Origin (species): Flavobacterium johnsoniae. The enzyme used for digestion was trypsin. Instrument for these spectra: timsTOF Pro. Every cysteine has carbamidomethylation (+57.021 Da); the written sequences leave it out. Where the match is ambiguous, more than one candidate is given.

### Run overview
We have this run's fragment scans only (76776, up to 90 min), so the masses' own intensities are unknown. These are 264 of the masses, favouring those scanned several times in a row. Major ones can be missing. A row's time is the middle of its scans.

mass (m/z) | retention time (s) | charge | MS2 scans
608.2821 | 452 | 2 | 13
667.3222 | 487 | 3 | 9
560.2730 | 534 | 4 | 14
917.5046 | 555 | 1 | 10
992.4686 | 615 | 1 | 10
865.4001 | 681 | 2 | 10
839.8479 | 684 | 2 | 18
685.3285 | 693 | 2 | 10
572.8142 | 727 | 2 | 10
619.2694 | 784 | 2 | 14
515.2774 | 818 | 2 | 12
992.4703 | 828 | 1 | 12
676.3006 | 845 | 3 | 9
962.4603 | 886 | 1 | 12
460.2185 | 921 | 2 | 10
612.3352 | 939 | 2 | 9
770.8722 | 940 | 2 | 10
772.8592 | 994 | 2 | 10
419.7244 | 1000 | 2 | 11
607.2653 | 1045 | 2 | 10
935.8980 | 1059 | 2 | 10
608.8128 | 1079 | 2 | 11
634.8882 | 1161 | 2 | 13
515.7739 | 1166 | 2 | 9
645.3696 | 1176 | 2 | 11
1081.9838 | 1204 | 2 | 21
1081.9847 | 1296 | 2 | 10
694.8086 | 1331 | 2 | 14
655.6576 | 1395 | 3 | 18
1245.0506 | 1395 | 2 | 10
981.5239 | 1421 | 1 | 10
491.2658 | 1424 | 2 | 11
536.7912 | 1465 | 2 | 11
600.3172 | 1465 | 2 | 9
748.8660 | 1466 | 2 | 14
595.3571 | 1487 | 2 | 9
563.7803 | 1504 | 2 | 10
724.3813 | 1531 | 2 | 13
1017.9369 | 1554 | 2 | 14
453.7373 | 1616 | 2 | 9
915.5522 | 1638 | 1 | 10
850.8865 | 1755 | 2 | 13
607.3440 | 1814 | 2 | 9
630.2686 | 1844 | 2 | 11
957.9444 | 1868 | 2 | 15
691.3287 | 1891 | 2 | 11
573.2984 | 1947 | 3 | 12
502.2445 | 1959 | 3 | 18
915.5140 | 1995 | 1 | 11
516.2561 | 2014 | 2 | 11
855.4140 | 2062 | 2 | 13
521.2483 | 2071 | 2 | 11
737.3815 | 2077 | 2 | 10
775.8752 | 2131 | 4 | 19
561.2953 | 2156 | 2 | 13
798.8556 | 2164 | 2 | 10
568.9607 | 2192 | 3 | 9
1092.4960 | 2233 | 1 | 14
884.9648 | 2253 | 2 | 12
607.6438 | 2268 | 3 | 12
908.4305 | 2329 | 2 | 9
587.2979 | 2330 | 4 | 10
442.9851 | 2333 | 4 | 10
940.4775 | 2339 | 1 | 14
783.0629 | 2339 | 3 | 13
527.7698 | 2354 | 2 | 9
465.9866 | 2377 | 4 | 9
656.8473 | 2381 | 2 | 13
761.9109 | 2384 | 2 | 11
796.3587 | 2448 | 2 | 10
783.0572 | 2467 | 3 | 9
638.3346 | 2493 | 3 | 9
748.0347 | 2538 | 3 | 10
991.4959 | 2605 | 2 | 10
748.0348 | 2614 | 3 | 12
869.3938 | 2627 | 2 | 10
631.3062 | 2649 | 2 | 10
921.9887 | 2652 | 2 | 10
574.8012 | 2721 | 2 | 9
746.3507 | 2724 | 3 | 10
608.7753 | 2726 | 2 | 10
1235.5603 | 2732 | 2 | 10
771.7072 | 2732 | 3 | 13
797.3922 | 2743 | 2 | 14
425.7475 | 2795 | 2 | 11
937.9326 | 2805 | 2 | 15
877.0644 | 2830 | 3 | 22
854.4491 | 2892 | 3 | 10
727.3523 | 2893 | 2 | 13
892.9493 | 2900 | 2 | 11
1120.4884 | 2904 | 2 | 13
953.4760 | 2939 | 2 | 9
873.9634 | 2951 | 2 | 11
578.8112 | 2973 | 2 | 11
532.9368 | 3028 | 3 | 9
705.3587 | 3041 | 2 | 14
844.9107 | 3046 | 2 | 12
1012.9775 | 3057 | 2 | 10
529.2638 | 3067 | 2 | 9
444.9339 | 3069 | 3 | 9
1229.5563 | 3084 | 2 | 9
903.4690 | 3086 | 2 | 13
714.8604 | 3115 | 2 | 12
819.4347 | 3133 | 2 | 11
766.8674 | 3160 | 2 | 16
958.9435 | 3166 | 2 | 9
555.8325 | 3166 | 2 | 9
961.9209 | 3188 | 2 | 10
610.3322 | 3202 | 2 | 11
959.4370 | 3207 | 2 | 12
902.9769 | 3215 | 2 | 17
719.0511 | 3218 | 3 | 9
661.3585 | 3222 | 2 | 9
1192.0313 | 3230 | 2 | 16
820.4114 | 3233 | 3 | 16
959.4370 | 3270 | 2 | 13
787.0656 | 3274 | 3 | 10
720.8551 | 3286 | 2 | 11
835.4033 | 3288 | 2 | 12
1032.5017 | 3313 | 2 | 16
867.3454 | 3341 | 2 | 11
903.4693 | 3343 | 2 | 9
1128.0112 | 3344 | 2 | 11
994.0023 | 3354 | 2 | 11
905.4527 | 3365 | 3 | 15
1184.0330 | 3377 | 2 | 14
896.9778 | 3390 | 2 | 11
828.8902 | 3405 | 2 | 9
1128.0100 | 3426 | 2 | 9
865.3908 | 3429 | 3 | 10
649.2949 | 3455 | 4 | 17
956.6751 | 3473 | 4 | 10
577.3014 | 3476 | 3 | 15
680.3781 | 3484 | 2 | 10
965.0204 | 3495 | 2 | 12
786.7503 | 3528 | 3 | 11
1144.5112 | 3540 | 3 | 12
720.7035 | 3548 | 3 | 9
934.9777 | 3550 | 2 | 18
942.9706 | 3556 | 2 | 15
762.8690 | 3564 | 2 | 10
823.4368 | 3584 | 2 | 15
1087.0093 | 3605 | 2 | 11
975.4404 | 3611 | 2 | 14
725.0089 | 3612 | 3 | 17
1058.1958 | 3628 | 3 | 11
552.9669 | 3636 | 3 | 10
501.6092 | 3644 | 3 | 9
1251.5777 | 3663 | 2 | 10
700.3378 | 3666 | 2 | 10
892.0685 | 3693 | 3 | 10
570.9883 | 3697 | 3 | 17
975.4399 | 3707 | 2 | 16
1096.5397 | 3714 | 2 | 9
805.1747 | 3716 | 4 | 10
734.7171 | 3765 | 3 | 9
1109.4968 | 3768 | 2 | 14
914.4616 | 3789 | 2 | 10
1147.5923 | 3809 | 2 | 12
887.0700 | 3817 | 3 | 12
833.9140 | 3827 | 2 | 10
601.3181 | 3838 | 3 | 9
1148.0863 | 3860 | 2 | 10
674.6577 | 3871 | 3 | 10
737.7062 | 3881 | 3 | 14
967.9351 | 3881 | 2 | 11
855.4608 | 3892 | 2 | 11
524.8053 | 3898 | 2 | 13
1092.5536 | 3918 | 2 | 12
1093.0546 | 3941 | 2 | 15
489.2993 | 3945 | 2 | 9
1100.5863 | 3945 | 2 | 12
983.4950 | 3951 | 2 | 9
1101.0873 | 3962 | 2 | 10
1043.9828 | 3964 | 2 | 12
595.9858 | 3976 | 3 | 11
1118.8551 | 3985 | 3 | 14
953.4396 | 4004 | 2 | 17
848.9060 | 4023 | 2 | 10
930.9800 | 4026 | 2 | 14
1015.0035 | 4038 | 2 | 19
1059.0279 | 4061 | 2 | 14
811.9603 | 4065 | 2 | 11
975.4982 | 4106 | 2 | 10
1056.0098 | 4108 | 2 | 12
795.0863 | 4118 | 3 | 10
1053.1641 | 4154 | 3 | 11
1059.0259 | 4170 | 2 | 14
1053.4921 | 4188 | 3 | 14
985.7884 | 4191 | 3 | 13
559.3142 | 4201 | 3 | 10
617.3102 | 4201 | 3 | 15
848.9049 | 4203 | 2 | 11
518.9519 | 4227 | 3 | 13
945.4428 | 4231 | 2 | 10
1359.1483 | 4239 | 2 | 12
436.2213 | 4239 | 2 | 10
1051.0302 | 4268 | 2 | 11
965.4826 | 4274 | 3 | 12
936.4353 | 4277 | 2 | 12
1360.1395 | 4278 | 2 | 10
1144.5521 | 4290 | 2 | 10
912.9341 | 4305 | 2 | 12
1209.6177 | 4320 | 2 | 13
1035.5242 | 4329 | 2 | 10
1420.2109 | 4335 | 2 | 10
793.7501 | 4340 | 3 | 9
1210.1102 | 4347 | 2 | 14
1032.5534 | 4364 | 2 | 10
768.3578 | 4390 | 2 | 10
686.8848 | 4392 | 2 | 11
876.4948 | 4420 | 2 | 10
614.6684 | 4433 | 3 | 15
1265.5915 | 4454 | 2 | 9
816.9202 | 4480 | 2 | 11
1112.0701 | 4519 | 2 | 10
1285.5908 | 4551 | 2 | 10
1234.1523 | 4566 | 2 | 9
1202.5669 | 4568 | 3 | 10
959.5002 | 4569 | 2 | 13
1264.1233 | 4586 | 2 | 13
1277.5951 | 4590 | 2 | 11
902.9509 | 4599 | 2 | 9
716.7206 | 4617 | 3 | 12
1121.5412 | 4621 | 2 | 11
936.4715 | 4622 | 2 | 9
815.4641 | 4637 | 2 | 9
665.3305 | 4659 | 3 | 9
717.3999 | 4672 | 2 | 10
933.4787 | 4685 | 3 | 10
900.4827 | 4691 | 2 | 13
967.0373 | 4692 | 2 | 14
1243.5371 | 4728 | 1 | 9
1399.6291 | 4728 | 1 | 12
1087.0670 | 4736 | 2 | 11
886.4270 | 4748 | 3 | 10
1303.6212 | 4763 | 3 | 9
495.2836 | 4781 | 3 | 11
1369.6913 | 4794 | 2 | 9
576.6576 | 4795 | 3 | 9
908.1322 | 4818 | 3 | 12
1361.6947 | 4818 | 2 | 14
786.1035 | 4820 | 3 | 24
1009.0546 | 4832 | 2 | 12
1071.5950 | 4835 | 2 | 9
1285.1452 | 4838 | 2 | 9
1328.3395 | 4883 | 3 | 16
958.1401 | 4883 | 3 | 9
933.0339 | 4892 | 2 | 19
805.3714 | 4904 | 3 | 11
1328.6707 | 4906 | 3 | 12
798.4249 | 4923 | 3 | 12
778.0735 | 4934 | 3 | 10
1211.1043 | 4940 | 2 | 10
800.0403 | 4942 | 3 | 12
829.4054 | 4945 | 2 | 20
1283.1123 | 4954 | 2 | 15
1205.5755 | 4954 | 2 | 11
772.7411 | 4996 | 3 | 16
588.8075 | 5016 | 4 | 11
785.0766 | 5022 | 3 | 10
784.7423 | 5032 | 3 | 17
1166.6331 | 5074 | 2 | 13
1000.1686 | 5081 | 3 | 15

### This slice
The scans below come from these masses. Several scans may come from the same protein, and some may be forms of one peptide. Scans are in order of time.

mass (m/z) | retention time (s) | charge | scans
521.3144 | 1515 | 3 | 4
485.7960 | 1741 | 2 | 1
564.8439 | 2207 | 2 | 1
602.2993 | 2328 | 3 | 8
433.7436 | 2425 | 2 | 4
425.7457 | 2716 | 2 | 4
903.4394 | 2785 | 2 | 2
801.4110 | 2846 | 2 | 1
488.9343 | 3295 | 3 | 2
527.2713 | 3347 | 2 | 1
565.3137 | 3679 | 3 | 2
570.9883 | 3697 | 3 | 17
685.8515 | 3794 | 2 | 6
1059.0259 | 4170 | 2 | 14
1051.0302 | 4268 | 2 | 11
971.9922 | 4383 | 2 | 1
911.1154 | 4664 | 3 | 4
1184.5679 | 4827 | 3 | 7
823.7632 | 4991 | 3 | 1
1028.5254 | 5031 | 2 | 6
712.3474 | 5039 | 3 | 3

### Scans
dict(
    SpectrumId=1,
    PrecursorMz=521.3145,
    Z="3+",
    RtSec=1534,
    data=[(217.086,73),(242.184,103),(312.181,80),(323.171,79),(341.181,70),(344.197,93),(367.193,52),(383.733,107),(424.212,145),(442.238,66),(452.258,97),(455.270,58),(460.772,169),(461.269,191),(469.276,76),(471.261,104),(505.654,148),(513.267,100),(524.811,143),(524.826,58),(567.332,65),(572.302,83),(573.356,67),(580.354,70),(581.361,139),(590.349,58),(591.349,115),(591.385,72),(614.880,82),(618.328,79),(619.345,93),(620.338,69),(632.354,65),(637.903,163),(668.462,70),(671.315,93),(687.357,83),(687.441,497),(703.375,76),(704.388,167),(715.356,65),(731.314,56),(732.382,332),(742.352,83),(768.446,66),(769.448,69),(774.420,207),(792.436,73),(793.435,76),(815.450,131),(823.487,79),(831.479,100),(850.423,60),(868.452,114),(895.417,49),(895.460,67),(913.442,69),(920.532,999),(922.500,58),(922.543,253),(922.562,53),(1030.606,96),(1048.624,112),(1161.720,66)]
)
Fragment ions: 920.532: y9 | 687.441: y13^2 | 460.772: y9^2 | 637.903: y12^2 | 524.811: y10^2 | 581.361: y11^2 | 1048.624: y10 | 383.733: y7^2 | 452.258: y4 | 1030.606: y10-H2O | 823.487: y8 | 469.276: int. PGSVK | 341.181: int. PGSV | 580.354: y5 | 1161.720: y11
Best match: GMVIIKPGSVKPHAK (prob. 0.99)
Protein: Elongation factor Tu (tuf, A5FIJ9)

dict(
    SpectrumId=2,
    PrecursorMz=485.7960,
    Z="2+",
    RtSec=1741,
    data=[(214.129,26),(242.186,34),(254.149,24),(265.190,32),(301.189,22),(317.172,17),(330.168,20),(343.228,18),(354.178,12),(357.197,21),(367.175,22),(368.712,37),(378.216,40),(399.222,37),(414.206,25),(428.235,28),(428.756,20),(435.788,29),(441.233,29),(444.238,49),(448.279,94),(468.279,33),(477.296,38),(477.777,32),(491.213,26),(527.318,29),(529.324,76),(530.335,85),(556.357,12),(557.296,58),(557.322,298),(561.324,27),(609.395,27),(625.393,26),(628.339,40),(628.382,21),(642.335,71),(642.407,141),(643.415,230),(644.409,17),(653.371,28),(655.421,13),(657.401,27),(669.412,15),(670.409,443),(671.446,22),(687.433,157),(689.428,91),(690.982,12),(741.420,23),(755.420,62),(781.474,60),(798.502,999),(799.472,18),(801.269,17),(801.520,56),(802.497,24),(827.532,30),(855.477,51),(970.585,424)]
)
Fragment ions: 798.502: b7 | 670.409: b6 | 970.585: prec | 557.322: b5 | 642.407: a6 | 448.279: b8^2 | 529.324: a5 | 781.474: b7-NH3 | 444.238: b4 | 242.186: int. IK | 653.371: b6-NH3 | 609.395: y6-NH3 | 214.129: b2 | 301.189: y3 | 317.172: a3
Best match: RGMVIIKPG (prob. 0.99)
Protein: Elongation factor Tu (tuf, A5FIJ9)

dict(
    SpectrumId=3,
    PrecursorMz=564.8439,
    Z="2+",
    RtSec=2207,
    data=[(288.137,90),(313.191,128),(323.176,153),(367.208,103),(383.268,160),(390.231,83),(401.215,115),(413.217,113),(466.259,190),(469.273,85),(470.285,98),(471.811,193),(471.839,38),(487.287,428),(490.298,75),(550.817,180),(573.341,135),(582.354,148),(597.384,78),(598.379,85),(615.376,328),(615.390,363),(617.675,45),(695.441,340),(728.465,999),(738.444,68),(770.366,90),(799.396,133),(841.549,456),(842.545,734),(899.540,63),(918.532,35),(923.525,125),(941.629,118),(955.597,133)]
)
Against scan 1, the neutral mass is about 433.25 Da lighter. Moved by the same mass: that scan's y8 to 390.231 (y4 here), y9 to 487.287 (y5 here), y10 to 615.376 (y6 here), y11 to 728.465 (y7 here).
Fragment ions: 728.465: y7 | 841.549: y8 | 487.287: y5 | 615.376: y6 | 313.191: b6-NH3^2 | 401.215: b4 | 288.137: b3 | 469.273: y5-H2O | 390.231: y4
Best match: GMVIIKPGSVK (prob. 0.99)
Protein: Elongation factor Tu (tuf, A5FIJ9)

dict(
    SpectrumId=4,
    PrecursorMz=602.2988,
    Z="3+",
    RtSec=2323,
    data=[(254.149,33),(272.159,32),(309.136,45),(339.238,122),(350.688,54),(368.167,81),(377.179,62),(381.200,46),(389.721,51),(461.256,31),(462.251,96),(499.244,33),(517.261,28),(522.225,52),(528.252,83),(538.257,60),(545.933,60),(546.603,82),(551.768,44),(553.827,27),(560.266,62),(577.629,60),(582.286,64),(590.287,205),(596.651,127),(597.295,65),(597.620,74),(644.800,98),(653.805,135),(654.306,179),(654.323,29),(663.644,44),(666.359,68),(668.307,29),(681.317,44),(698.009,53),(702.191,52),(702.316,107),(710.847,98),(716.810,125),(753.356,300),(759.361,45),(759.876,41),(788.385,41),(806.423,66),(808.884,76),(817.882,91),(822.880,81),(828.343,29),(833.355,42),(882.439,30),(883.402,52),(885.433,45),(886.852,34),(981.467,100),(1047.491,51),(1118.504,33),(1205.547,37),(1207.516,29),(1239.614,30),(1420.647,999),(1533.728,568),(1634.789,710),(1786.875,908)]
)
Fragment ions: 1420.647: y12 | 1634.789: y14 | 1533.728: y13 | 753.356: y6 | 590.287: y5 | 654.306: y11^2 13C | 653.805: y11^2 | 702.316: y12-NH3^2 | 981.467: y8 | 644.800: y11-H2O^2 | 462.251: b9^2 | 817.882: y14^2 | 368.167: y6-H2O^2 | 808.884: y14-H2O^2 | 806.423: b8-H2O | 377.179: y6^2 | 1205.547: y10 | 254.149: b3-H2O | 1118.504: y9 | 272.159: b3
Best match: GITINTSHVEYETANR (prob. 0.99)
Protein: Elongation factor Tu (tuf, A5FIJ9)

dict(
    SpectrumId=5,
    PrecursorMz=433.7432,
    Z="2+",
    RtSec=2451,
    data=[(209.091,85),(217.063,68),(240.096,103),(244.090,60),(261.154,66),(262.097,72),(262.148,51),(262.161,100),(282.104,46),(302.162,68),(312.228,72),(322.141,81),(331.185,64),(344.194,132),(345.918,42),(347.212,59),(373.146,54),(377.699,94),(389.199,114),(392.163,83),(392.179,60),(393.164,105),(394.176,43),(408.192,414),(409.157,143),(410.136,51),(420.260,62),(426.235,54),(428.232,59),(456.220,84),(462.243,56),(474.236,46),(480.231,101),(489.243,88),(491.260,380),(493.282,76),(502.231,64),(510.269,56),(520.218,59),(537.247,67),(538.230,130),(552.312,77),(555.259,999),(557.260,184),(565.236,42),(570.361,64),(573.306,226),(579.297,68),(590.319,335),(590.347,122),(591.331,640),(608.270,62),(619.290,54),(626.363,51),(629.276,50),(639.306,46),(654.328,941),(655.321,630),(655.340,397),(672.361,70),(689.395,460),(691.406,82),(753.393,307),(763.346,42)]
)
Fragment ions: 555.259: y4 | 654.328: y5 | 689.395: y6-CH4SO | 408.192: y3 | 491.260: y4-CH4SO | 753.393: y6 | 409.157: int. FM[+15.9949]N | 344.194: y3-CH4SO | 538.230: y4-NH3 | 312.228: b3 | 537.247: y4-H2O | 261.154: y2 | 394.176: int. VFM[+15.9949]
Best match: IVVFM[+15.9949]NK (prob. 0.99)
Protein: Elongation factor Tu (tuf, A5FIJ9)

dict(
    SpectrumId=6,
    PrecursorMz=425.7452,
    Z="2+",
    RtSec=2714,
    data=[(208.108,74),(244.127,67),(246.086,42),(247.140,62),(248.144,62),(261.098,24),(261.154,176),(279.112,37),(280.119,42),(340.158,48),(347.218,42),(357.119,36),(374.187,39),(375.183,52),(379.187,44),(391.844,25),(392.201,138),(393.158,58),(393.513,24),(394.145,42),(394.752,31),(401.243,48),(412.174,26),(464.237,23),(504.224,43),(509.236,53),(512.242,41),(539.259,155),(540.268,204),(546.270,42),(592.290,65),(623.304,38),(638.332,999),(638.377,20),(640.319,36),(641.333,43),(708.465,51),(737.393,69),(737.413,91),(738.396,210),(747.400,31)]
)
Against scan 5, this peptide measures about 16.00 Da lighter. Shared peaks include scan 5's y2. Moved by the same mass: that scan's y3 to 392.201, y4 to 539.259, y5 to 638.332, y6 to 737.393.
Fragment ions: 638.332: y5 | 261.154: y2 | 539.259: y4 | 392.201: y3 | 737.393: y6 | 244.127: y2-NH3 | 393.158: int. FMN | 374.187: y3-H2O | 279.112: int. FM
Best match: IVVFMNK (prob. 0.99)
Protein: Elongation factor Tu (tuf, A5FIJ9)

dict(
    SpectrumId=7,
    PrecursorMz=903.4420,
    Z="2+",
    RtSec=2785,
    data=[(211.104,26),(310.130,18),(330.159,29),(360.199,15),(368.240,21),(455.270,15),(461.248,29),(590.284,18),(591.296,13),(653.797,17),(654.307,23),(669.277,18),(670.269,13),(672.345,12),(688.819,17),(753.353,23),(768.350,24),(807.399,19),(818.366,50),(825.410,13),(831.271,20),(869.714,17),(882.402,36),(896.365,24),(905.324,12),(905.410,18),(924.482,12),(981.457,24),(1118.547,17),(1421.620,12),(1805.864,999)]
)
Against scan 4, the neutral mass is about 0.99 Da heavier. Recurring here: scan 4's y5, y6, y8 and y11^2. Moved by the same mass: scan 4's y12 to 1421.620.
Fragment ions: 1805.864: prec | 882.402: y7 | 461.248: y4 | 981.457: y8 | 753.353: y6 | 807.399: b8-H2O | 590.284: y5 | 653.797: y11^2 | 360.199: y3 | 825.410: b8 | 924.482: b9 | 1421.620: y12
Best match: GITIN[+0.9840]TSHVEYETANR (prob. 0.85)
Protein: Elongation factor Tu (tuf, A5FIJ9)

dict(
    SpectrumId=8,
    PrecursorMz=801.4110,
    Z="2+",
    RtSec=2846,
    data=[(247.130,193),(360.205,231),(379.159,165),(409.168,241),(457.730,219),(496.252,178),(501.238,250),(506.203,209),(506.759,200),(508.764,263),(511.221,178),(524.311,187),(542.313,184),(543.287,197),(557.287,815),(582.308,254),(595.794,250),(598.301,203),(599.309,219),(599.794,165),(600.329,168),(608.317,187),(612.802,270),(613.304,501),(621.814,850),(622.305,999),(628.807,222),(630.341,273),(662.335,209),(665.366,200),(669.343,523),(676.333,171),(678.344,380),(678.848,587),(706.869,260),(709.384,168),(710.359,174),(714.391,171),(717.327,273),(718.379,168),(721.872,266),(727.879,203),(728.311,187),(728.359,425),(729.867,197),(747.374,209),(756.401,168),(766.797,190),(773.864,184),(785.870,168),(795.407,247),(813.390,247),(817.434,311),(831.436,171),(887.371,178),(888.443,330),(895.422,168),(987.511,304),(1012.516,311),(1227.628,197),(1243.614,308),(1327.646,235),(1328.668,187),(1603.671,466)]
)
Fragment ions: 621.814: b13^2 | 557.287: b12^2 | 678.848: b14^2 13C | 669.343: b14-H2O^2 | 613.304: b13-NH3^2 | 728.359: b8 | 678.344: b14^2 | 817.434: y7 | 1012.516: b11 | 612.802: b13-H2O^2 | 582.308: b6-H2O | 501.238: b5 | 727.879: b15^2 | 506.759: b11^2 | 247.130: y2 | 710.359: b8-H2O | 895.422: b10-H2O
Best match: EGGRTVGAGQVTEIVE (prob. 0.99)
Protein: Elongation factor Tu (tuf, A5FIJ9)

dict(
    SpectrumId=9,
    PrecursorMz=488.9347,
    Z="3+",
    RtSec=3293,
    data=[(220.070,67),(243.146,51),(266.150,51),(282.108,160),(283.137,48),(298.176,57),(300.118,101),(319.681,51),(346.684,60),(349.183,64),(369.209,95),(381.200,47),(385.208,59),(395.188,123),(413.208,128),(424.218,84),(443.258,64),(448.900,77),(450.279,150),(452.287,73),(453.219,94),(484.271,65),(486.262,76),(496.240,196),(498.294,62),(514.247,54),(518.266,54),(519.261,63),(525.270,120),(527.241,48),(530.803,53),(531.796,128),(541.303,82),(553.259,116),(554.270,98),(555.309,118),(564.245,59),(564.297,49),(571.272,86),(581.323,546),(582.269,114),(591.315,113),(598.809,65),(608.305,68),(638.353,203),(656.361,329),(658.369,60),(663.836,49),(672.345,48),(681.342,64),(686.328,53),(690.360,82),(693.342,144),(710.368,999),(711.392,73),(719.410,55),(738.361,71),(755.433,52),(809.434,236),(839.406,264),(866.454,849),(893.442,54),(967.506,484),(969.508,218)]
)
Fragment ions: 710.368: y5 | 866.454: y7 | 581.323: y4 | 967.506: y8 | 656.361: b7 | 809.434: y6 | 638.353: b7-H2O | 450.279: y3 | 693.342: y5-NH3 | 531.796: y9-H2O^2 | 591.315: y10^2 | 498.294: b5 | 346.684: y5-H2O^2 | 385.208: b4 | 755.433: b8 | 266.150: b3-H2O | 564.297: y4-NH3
Best match: LT[-18.0106]STITGVEMFRK (prob. 0.45) / LTS[-18.0106]TITGVEMFRK (prob. 0.35)
Protein: Elongation factor Tu (tuf, A5FIJ9)

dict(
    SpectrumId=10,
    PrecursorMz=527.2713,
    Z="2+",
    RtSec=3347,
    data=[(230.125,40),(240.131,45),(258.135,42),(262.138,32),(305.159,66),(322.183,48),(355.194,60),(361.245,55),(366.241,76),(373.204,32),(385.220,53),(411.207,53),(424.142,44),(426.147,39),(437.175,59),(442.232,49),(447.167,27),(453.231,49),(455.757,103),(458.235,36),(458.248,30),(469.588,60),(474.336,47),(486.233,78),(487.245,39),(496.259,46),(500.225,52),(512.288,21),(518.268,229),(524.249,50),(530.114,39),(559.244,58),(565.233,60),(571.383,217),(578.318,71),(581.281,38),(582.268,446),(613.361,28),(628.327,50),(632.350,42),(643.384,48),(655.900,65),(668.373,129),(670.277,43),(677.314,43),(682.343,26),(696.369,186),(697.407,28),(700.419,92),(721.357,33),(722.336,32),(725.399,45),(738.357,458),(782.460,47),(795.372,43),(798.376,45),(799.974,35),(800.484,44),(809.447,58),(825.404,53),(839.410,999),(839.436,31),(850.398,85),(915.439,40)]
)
Fragment ions: 839.410: y7 | 738.357: y6 | 582.268: y4 | 518.268: prec-H2O^2 | 305.159: y2-NH3 | 355.194: b4-H2O | 565.233: y4-NH3 | 411.207: y7-H2O^2 | 453.231: y3 | 322.183: y2 | 373.204: b4
Best match: TITGVEMFR (prob. 0.99)
Protein: Elongation factor Tu (tuf, A5FIJ9)

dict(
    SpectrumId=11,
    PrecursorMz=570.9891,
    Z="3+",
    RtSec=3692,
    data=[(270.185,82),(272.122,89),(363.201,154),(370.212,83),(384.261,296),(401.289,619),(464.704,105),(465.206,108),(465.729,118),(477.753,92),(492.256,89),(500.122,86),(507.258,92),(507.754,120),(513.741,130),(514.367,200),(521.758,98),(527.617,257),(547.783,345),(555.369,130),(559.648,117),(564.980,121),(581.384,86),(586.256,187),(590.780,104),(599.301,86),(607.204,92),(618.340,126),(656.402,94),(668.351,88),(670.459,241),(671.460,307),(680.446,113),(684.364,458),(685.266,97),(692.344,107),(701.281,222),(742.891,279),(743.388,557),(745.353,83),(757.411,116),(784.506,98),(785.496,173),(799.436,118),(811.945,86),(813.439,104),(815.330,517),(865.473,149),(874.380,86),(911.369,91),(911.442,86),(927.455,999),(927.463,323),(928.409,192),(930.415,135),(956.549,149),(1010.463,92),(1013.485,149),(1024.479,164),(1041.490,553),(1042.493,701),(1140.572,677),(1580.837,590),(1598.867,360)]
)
Fragment ions: 927.455: b9 | 1042.493: b10 13C | 1140.572: b11 | 401.289: y3 | 1580.837: y15-NH3 | 1041.490: b10 | 684.364: b6 | 384.261: y3-NH3 | 742.891: y14^2 | 670.459: y6 | 514.367: y4 | 1024.479: b10-NH3 | 956.549: y9 | 564.980: prec-H2O^3 | 799.436: y15^2 | 590.780: b12-NH3^2 | 784.506: y7 | 599.301: b12^2
Best match: ILDRGEAGDNVGLLLR (prob. 0.99)
Protein: Elongation factor Tu (tuf, A5FIJ9)

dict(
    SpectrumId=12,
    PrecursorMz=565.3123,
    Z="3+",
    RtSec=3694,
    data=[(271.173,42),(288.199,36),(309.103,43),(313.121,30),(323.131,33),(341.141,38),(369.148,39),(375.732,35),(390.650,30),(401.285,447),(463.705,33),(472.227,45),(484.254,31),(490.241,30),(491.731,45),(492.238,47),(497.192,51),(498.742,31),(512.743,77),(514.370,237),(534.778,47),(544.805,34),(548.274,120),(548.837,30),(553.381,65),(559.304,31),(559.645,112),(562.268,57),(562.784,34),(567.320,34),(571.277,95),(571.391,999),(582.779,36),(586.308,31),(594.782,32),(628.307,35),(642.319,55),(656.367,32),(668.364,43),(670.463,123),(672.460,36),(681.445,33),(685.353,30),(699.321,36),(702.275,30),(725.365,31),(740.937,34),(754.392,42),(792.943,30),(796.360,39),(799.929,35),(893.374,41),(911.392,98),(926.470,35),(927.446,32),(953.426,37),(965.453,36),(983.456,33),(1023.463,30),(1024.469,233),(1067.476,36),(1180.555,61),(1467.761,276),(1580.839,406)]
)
Compared with scan 11, the neutral mass is about 17.03 Da lighter. Recurring here: scan 11's b9, y3, y4 and y6. Shifted by that mass: scan 11's b10 to 1024.469.
Fragment ions: 571.391: y5 | 401.285: y3 | 1580.839: y15 | 1467.761: y14 | 514.370: y4 | 1024.469: b10 | 670.463: y6 | 559.645: prec-NH3^3 | 512.743: b10^2 | 1180.555: b12 | 562.268: b11^2 | 668.364: y13-NH3^2 | 271.173: y2-NH3 | 288.199: y2 | 375.732: y7-NH3^2 | 927.446: b9 | 725.365: y14-H2O^2 | 559.304: prec-H2O^3
Best match: ILDRGEAGDN[-17.0265]VGLLLR (prob. 0.85)
Protein: Elongation factor Tu (tuf, A5FIJ9)

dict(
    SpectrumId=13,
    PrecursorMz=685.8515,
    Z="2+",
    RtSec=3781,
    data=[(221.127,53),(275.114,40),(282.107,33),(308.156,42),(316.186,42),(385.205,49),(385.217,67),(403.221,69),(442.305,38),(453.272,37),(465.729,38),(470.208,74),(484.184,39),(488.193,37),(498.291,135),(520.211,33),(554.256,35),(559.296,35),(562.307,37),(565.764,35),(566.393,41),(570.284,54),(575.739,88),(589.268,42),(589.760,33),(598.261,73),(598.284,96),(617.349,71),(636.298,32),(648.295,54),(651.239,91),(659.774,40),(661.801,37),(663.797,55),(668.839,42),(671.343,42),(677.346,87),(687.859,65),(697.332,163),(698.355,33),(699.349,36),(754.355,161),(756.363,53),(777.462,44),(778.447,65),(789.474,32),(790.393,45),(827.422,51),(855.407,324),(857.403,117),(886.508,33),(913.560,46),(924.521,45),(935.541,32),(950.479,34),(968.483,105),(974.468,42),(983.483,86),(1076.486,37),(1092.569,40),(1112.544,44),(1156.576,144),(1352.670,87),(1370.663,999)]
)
Fragment ions: 855.407: y7 | 697.332: y5 | 754.355: y6 | 1156.576: y10 | 498.291: b5-H2O | 968.483: y8 | 677.346: prec-NH3^2 | 598.261: y4 | 617.349: b6 | 403.221: b4 | 570.284: y10-NH3^2 | 385.205: b4-H2O | 316.186: int. TIT | 1092.569: y10-CH4SO | 950.479: y8-H2O
Best match: LTSTITGVEM[+15.9949]FR (prob. 0.99)
Protein: Elongation factor Tu (tuf, A5FIJ9)

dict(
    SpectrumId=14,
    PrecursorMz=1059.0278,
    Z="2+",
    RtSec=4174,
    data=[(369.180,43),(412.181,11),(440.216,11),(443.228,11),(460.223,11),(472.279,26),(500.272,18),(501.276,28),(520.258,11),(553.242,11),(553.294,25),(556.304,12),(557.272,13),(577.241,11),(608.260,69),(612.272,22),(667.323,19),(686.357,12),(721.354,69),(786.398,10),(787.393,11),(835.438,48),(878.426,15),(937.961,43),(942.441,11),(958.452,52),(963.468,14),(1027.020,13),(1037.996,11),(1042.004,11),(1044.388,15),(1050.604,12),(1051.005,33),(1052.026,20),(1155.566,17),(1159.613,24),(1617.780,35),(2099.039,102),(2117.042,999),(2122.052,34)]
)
Fragment ions: 2117.042: prec | 721.354: y7 | 958.452: b10 | 937.961: y19^2 | 1617.780: y16 | 472.279: a5 | 553.294: b6-H2O | 1159.613: y11 | 500.272: b5 | 878.426: y18-H2O^2 | 963.468: y9 | 1027.020: prec-CH4SO^2 | 786.398: b8
Best match: IETGVANTGDPVEIIGM[+15.9949]GAEK (prob. 0.90)
Protein: Elongation factor Tu (tuf, A5FIJ9)

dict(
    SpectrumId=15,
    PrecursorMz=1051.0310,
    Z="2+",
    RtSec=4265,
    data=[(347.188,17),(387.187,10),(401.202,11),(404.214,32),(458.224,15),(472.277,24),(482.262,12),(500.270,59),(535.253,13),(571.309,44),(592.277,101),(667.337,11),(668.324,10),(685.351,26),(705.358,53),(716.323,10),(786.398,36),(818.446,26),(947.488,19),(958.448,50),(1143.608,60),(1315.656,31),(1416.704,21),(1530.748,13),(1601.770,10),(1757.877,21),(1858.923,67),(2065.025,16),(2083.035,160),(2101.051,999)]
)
Relative to scan 14, this peptide measures about 15.99 Da lighter. Shared peaks include that scan's b5, b8 and b10. Shifted by that mass: scan 14's y7 to 705.358, y9 to 947.488, y11 to 1143.608, y16 to 1601.770.
Fragment ions: 2101.051: prec | 592.277: y6 | 1858.923: y19 | 1143.608: y11 | 500.270: b5 | 705.358: y7 | 958.448: b10 | 571.309: b6 | 786.398: b8 | 404.214: y4 | 1315.656: y13 | 685.351: b7 | 818.446: y8 | 472.277: a5 | 1416.704: y14 | 1757.877: y18 | 947.488: y9 | 1530.748: y15 | 535.253: y5 | 482.262: b5-H2O | 667.337: b7-H2O | 401.202: b4 | 1601.770: y16 | 387.187: y4-NH3 | 668.324: b7-NH3
Best match: IETGVANTGDPVEIIGMGAEK (prob. 0.99)
Protein: Elongation factor Tu (tuf, A5FIJ9)

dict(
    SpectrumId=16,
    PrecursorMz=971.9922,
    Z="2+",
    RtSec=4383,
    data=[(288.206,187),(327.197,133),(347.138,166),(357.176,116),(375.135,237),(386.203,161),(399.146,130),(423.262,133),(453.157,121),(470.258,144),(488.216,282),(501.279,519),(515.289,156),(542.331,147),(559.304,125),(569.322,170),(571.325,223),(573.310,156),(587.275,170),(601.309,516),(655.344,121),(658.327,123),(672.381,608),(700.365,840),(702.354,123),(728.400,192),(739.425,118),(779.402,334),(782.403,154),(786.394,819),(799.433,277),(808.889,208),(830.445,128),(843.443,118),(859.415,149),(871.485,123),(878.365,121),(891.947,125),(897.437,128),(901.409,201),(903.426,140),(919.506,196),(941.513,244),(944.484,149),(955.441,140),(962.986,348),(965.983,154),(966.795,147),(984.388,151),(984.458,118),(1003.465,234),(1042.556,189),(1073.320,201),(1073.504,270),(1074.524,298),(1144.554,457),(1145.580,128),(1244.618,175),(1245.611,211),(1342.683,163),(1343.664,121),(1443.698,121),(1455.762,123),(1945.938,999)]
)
Fragment ions: 700.365: b7 | 786.394: y7 | 501.279: y4 | 601.309: b6 | 1144.554: y11 | 962.986: prec-H2O^2 | 488.216: b5 | 799.433: b8 | 1073.504: y10 | 941.513: b10 | 375.135: b4 | 901.409: y8 | 1042.556: b11 | 347.138: a4 | 1342.683: y13 | 573.310: a6 | 1455.762: y14 | 984.458: y9-H2O | 357.176: int. DGAI
Best match: MDGAILVVAATDGPMPQTR (prob. 0.99)
Protein: Elongation factor Tu (tuf, A5FIJ9)

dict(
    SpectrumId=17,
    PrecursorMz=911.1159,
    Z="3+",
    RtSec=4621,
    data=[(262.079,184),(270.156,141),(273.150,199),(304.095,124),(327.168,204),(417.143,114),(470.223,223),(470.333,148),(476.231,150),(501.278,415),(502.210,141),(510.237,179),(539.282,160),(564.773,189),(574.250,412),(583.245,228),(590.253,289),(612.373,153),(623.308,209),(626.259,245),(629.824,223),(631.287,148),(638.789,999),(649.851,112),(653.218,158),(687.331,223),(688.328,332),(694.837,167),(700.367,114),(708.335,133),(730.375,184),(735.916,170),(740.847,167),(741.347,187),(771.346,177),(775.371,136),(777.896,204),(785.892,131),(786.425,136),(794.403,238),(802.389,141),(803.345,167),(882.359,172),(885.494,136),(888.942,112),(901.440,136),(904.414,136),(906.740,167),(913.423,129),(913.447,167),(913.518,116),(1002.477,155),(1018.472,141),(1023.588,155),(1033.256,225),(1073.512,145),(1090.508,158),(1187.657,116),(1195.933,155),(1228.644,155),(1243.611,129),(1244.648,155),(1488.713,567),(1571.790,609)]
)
Against scan 16, this peptide measures about 788.36 Da heavier. The peaks in common include scan 16's y4 and y10. Moved by the same mass: scan 16's b7 to 1488.713 (b15 here).
Fragment ions: 1488.713: b15 | 501.278: y4 | 590.253: b6 | 771.346: b8-H2O | 1002.477: y9 | 1073.512: y10 | 1243.611: y12
Best match: NM[+15.9949]VTGAAQMDGAILVVAATDGPMPQTR (prob. 0.55) / NMVTGAAQM[+15.9949]DGAILVVAATDGPMPQTR (prob. 0.05)
Protein: Elongation factor Tu (tuf, A5FIJ9), if the peptide is right

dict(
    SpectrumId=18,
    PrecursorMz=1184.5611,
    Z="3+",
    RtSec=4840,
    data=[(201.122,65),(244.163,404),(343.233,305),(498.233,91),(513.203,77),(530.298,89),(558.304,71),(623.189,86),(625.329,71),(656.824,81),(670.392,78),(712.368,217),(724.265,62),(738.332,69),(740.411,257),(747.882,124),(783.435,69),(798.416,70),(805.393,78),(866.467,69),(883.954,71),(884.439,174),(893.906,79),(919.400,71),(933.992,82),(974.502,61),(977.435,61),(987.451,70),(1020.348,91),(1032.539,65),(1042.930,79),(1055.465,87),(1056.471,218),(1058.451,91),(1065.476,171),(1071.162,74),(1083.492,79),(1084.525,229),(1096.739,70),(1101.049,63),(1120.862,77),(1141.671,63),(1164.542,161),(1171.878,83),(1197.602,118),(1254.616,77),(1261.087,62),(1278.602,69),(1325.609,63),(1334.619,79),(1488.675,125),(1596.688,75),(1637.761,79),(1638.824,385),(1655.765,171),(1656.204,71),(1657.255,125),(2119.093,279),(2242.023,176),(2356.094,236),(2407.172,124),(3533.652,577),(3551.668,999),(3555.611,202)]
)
Fragment ions: 3551.668: prec | 244.163: y2 | 1638.824: y16 | 343.233: y3 | 2119.093: y21 | 740.411: y6 | 2356.094: b23 | 712.368: y13^2 | 2242.023: b21 | 1488.675: y28^2 | 747.882: y14^2 | 883.954: y17^2 | 201.122: a2 | 1261.087: y25^2 | 974.502: y19-NH3^2
Best match: DLLSFYEYDGDN[+0.9840]GPVVQGSALGGLNNDPNWVPK (prob. 0.60) / DLLSFYEYDGDNGPVVQGSALGGLNN[+0.9840]DPNWVPK (prob. 0.05) / DLLSFYEYDGDNGPVVQGSALGGLN[+0.9840]NDPNWVPK (prob. 0.05)
Protein: Elongation factor Tu (tuf, A5FIJ9), if the peptide is right

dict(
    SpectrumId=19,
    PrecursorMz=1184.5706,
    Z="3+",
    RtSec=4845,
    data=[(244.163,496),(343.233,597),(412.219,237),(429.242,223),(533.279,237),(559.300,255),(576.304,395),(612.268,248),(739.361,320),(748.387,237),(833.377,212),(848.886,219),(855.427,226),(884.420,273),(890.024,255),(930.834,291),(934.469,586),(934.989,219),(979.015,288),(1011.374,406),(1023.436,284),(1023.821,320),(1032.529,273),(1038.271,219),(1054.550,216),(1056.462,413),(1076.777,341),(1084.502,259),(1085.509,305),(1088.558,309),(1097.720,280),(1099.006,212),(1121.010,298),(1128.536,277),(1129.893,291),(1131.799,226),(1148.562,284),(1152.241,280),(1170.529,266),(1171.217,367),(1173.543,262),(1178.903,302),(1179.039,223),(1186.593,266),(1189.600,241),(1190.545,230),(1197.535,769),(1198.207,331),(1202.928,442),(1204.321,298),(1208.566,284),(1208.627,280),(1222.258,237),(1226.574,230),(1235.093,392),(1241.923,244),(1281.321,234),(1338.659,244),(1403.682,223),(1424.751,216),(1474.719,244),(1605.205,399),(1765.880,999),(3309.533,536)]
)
Fragment ions: 343.233: y3 | 244.163: y2 | 576.304: b5 | 739.361: b6 | 1085.509: y9 13C | 1178.903: prec-NH3^3 | 884.420: y17^2 | 1084.502: y9 | 748.387: y14^2 | 855.427: y7 | 429.242: b4
Best match: DLLSFYEYDGDNGPVVQGSALGGLNN[+0.9840]DPNWVPK (prob. 0.50) / DLLSFYEYDGDNGPVVQGSALGGLN[+0.9840]NDPNWVPK (prob. 0.25) / DLLSFYEYDGDNGPVVQGSALGGLNNDPNWVPK at M+1 (prob. 0.05)
Protein: Elongation factor Tu (tuf, A5FIJ9), if the peptide is right

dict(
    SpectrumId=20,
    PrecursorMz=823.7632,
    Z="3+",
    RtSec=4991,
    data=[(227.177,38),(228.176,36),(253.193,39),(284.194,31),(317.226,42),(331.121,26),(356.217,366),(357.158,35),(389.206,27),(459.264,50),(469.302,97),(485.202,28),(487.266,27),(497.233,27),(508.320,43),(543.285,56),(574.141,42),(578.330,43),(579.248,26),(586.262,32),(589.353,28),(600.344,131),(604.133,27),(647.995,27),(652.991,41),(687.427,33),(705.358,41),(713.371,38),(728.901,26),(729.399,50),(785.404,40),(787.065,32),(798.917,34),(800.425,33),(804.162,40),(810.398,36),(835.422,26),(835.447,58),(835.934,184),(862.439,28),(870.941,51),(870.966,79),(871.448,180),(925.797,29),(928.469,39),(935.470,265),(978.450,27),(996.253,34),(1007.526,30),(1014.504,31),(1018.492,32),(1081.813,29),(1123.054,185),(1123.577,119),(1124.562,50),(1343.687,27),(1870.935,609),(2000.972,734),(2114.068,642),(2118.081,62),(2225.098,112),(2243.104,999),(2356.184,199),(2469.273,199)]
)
Fragment ions: 2243.104: y19 | 2000.972: y17 | 2114.068: y18 | 356.217: b3 | 935.470: y16^2 | 2469.273: prec | 2356.184: y20 | 600.344: b5 | 2225.098: y19-H2O | 469.302: b4 | 870.941: y15^2 | 729.399: b6 | 578.330: y10^2 | 705.358: y18^3 | 227.177: b2 | 800.425: b7 | 687.427: y6 | 1014.504: b9 | 862.439: y15-NH3^2 | 835.422: y14^2
Best match: IIELMEAVDNWIEEPVRDVAK (prob. 0.99)
Protein: Elongation factor Tu (tuf, A5FIJ9)

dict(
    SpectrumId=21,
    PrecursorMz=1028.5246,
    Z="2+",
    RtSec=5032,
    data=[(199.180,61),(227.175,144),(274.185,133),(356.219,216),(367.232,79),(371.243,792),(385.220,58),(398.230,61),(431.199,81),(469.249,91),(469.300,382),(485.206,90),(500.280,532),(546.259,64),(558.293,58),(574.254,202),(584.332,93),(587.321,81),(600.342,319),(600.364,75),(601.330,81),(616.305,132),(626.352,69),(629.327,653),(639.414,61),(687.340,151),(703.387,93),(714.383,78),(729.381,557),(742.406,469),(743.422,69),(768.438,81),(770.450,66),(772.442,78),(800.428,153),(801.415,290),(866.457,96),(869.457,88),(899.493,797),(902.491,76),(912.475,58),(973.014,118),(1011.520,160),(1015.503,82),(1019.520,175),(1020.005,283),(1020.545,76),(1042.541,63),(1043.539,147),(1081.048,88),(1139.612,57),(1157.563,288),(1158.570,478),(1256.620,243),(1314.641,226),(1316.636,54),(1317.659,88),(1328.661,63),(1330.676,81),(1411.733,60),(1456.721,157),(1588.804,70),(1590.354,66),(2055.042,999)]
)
Against scan 20, this peptide measures about 413.23 Da lighter. Recurring here: that scan's b2, b3, b4, b5 and b7.
Fragment ions: 899.493: b8 | 371.243: y3 | 629.327: y5 | 729.381: b6 | 500.280: y4 | 742.406: y6 | 469.300: b4 | 600.342: b5 | 1157.563: y9 | 1020.005: prec-NH3^2 | 1256.620: y10 | 1314.641: b11 | 356.219: b3 | 1019.520: prec-H2O^2 | 1456.721: y12 | 800.428: b7 | 227.175: b2 | 274.185: y2 | 431.199: int. MEAV | 1042.541: y8 | 199.180: a2
Best match: IIELMEAVDNWIEEPVR (prob. 0.99)
Protein: Elongation factor Tu (tuf, A5FIJ9)

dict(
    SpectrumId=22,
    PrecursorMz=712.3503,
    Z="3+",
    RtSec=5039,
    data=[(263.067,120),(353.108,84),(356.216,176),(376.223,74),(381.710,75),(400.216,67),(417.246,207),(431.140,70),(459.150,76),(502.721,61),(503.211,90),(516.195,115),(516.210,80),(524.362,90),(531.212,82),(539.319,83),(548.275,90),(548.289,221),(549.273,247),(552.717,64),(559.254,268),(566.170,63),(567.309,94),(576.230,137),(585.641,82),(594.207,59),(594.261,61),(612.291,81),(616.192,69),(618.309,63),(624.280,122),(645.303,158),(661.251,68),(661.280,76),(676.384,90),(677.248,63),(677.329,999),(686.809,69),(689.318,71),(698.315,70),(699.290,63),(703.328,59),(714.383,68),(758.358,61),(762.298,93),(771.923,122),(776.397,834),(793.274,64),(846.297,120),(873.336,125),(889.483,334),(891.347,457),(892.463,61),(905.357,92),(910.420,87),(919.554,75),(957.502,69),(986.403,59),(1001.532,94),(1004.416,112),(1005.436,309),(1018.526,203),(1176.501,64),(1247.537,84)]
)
Fragment ions: 677.329: y5 | 776.397: y6 | 891.347: b8 | 889.483: y7 | 548.289: y4 | 417.246: y3 | 1018.526: y8 | 356.216: int. ELL | 576.230: b5 | 873.336: b8-H2O | 1004.416: b9 | 762.298: b7 | 431.140: int. DDAE | 714.383: y12-NH3^2 | 400.216: y3-NH3
Best match: VDM[+15.9949]VDDAELLELVEMEIR (prob. 0.99)
Protein: Elongation factor Tu (tuf, A5FIJ9)

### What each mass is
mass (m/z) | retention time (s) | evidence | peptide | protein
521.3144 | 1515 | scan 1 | GMVIIKPGSVKPHAK | tuf
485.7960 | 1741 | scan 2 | RGMVIIKPG | tuf
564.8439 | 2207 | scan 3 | GMVIIKPGSVK | tuf
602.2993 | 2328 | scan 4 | GITINTSHVEYETANR | tuf
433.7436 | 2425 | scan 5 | IVVFM[+15.9949]NK | tuf
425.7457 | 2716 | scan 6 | IVVFMNK | tuf
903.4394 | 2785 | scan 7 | GITIN[+0.9840]TSHVEYETANR | tuf
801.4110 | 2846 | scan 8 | EGGRTVGAGQVTEIVE | tuf
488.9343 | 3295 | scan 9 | LT[-18.0106]STITGVEMFRK (site uncertain) | tuf
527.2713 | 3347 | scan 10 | TITGVEMFR | tuf
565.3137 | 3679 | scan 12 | ILDRGEAGDN[-17.0265]VGLLLR | tuf
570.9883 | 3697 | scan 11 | ILDRGEAGDNVGLLLR | tuf
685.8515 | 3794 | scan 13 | LTSTITGVEM[+15.9949]FR | tuf
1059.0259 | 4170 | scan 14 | IETGVANTGDPVEIIGM[+15.9949]GAEK | tuf
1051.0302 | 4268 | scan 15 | IETGVANTGDPVEIIGMGAEK | tuf
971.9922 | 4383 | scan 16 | MDGAILVVAATDGPMPQTR | tuf
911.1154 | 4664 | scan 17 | NM[+15.9949]VTGAAQMDGAILVVAATDGPMPQTR (uncertain) | tuf, if the peptide is right
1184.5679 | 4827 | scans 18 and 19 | DLLSFYEYDGDN[+0.9840]GPVVQGSALGGLNNDPNWVPK (uncertain) | tuf, if the peptide is right
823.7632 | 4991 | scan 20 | IIELMEAVDNWIEEPVRDVAK | tuf
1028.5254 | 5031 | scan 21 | IIELMEAVDNWIEEPVR | tuf
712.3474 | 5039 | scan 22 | VDM[+15.9949]VDDAELLELVEMEIR | tuf

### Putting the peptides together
- Scans 1, 2, 3, 4, 5, 6, 7, 8, 9, 10, 11, 12, 13, 14, 15, 16, 20, 21 and 22: 15 peptides of Elongation factor Tu (tuf, A5FIJ9). These scans cover residues 60-75, 99-117, 131-155, 189-209, 232-281, 290-305 and 380-395 of its 395 residues. Scans 17, 18 and 19 may belong here too.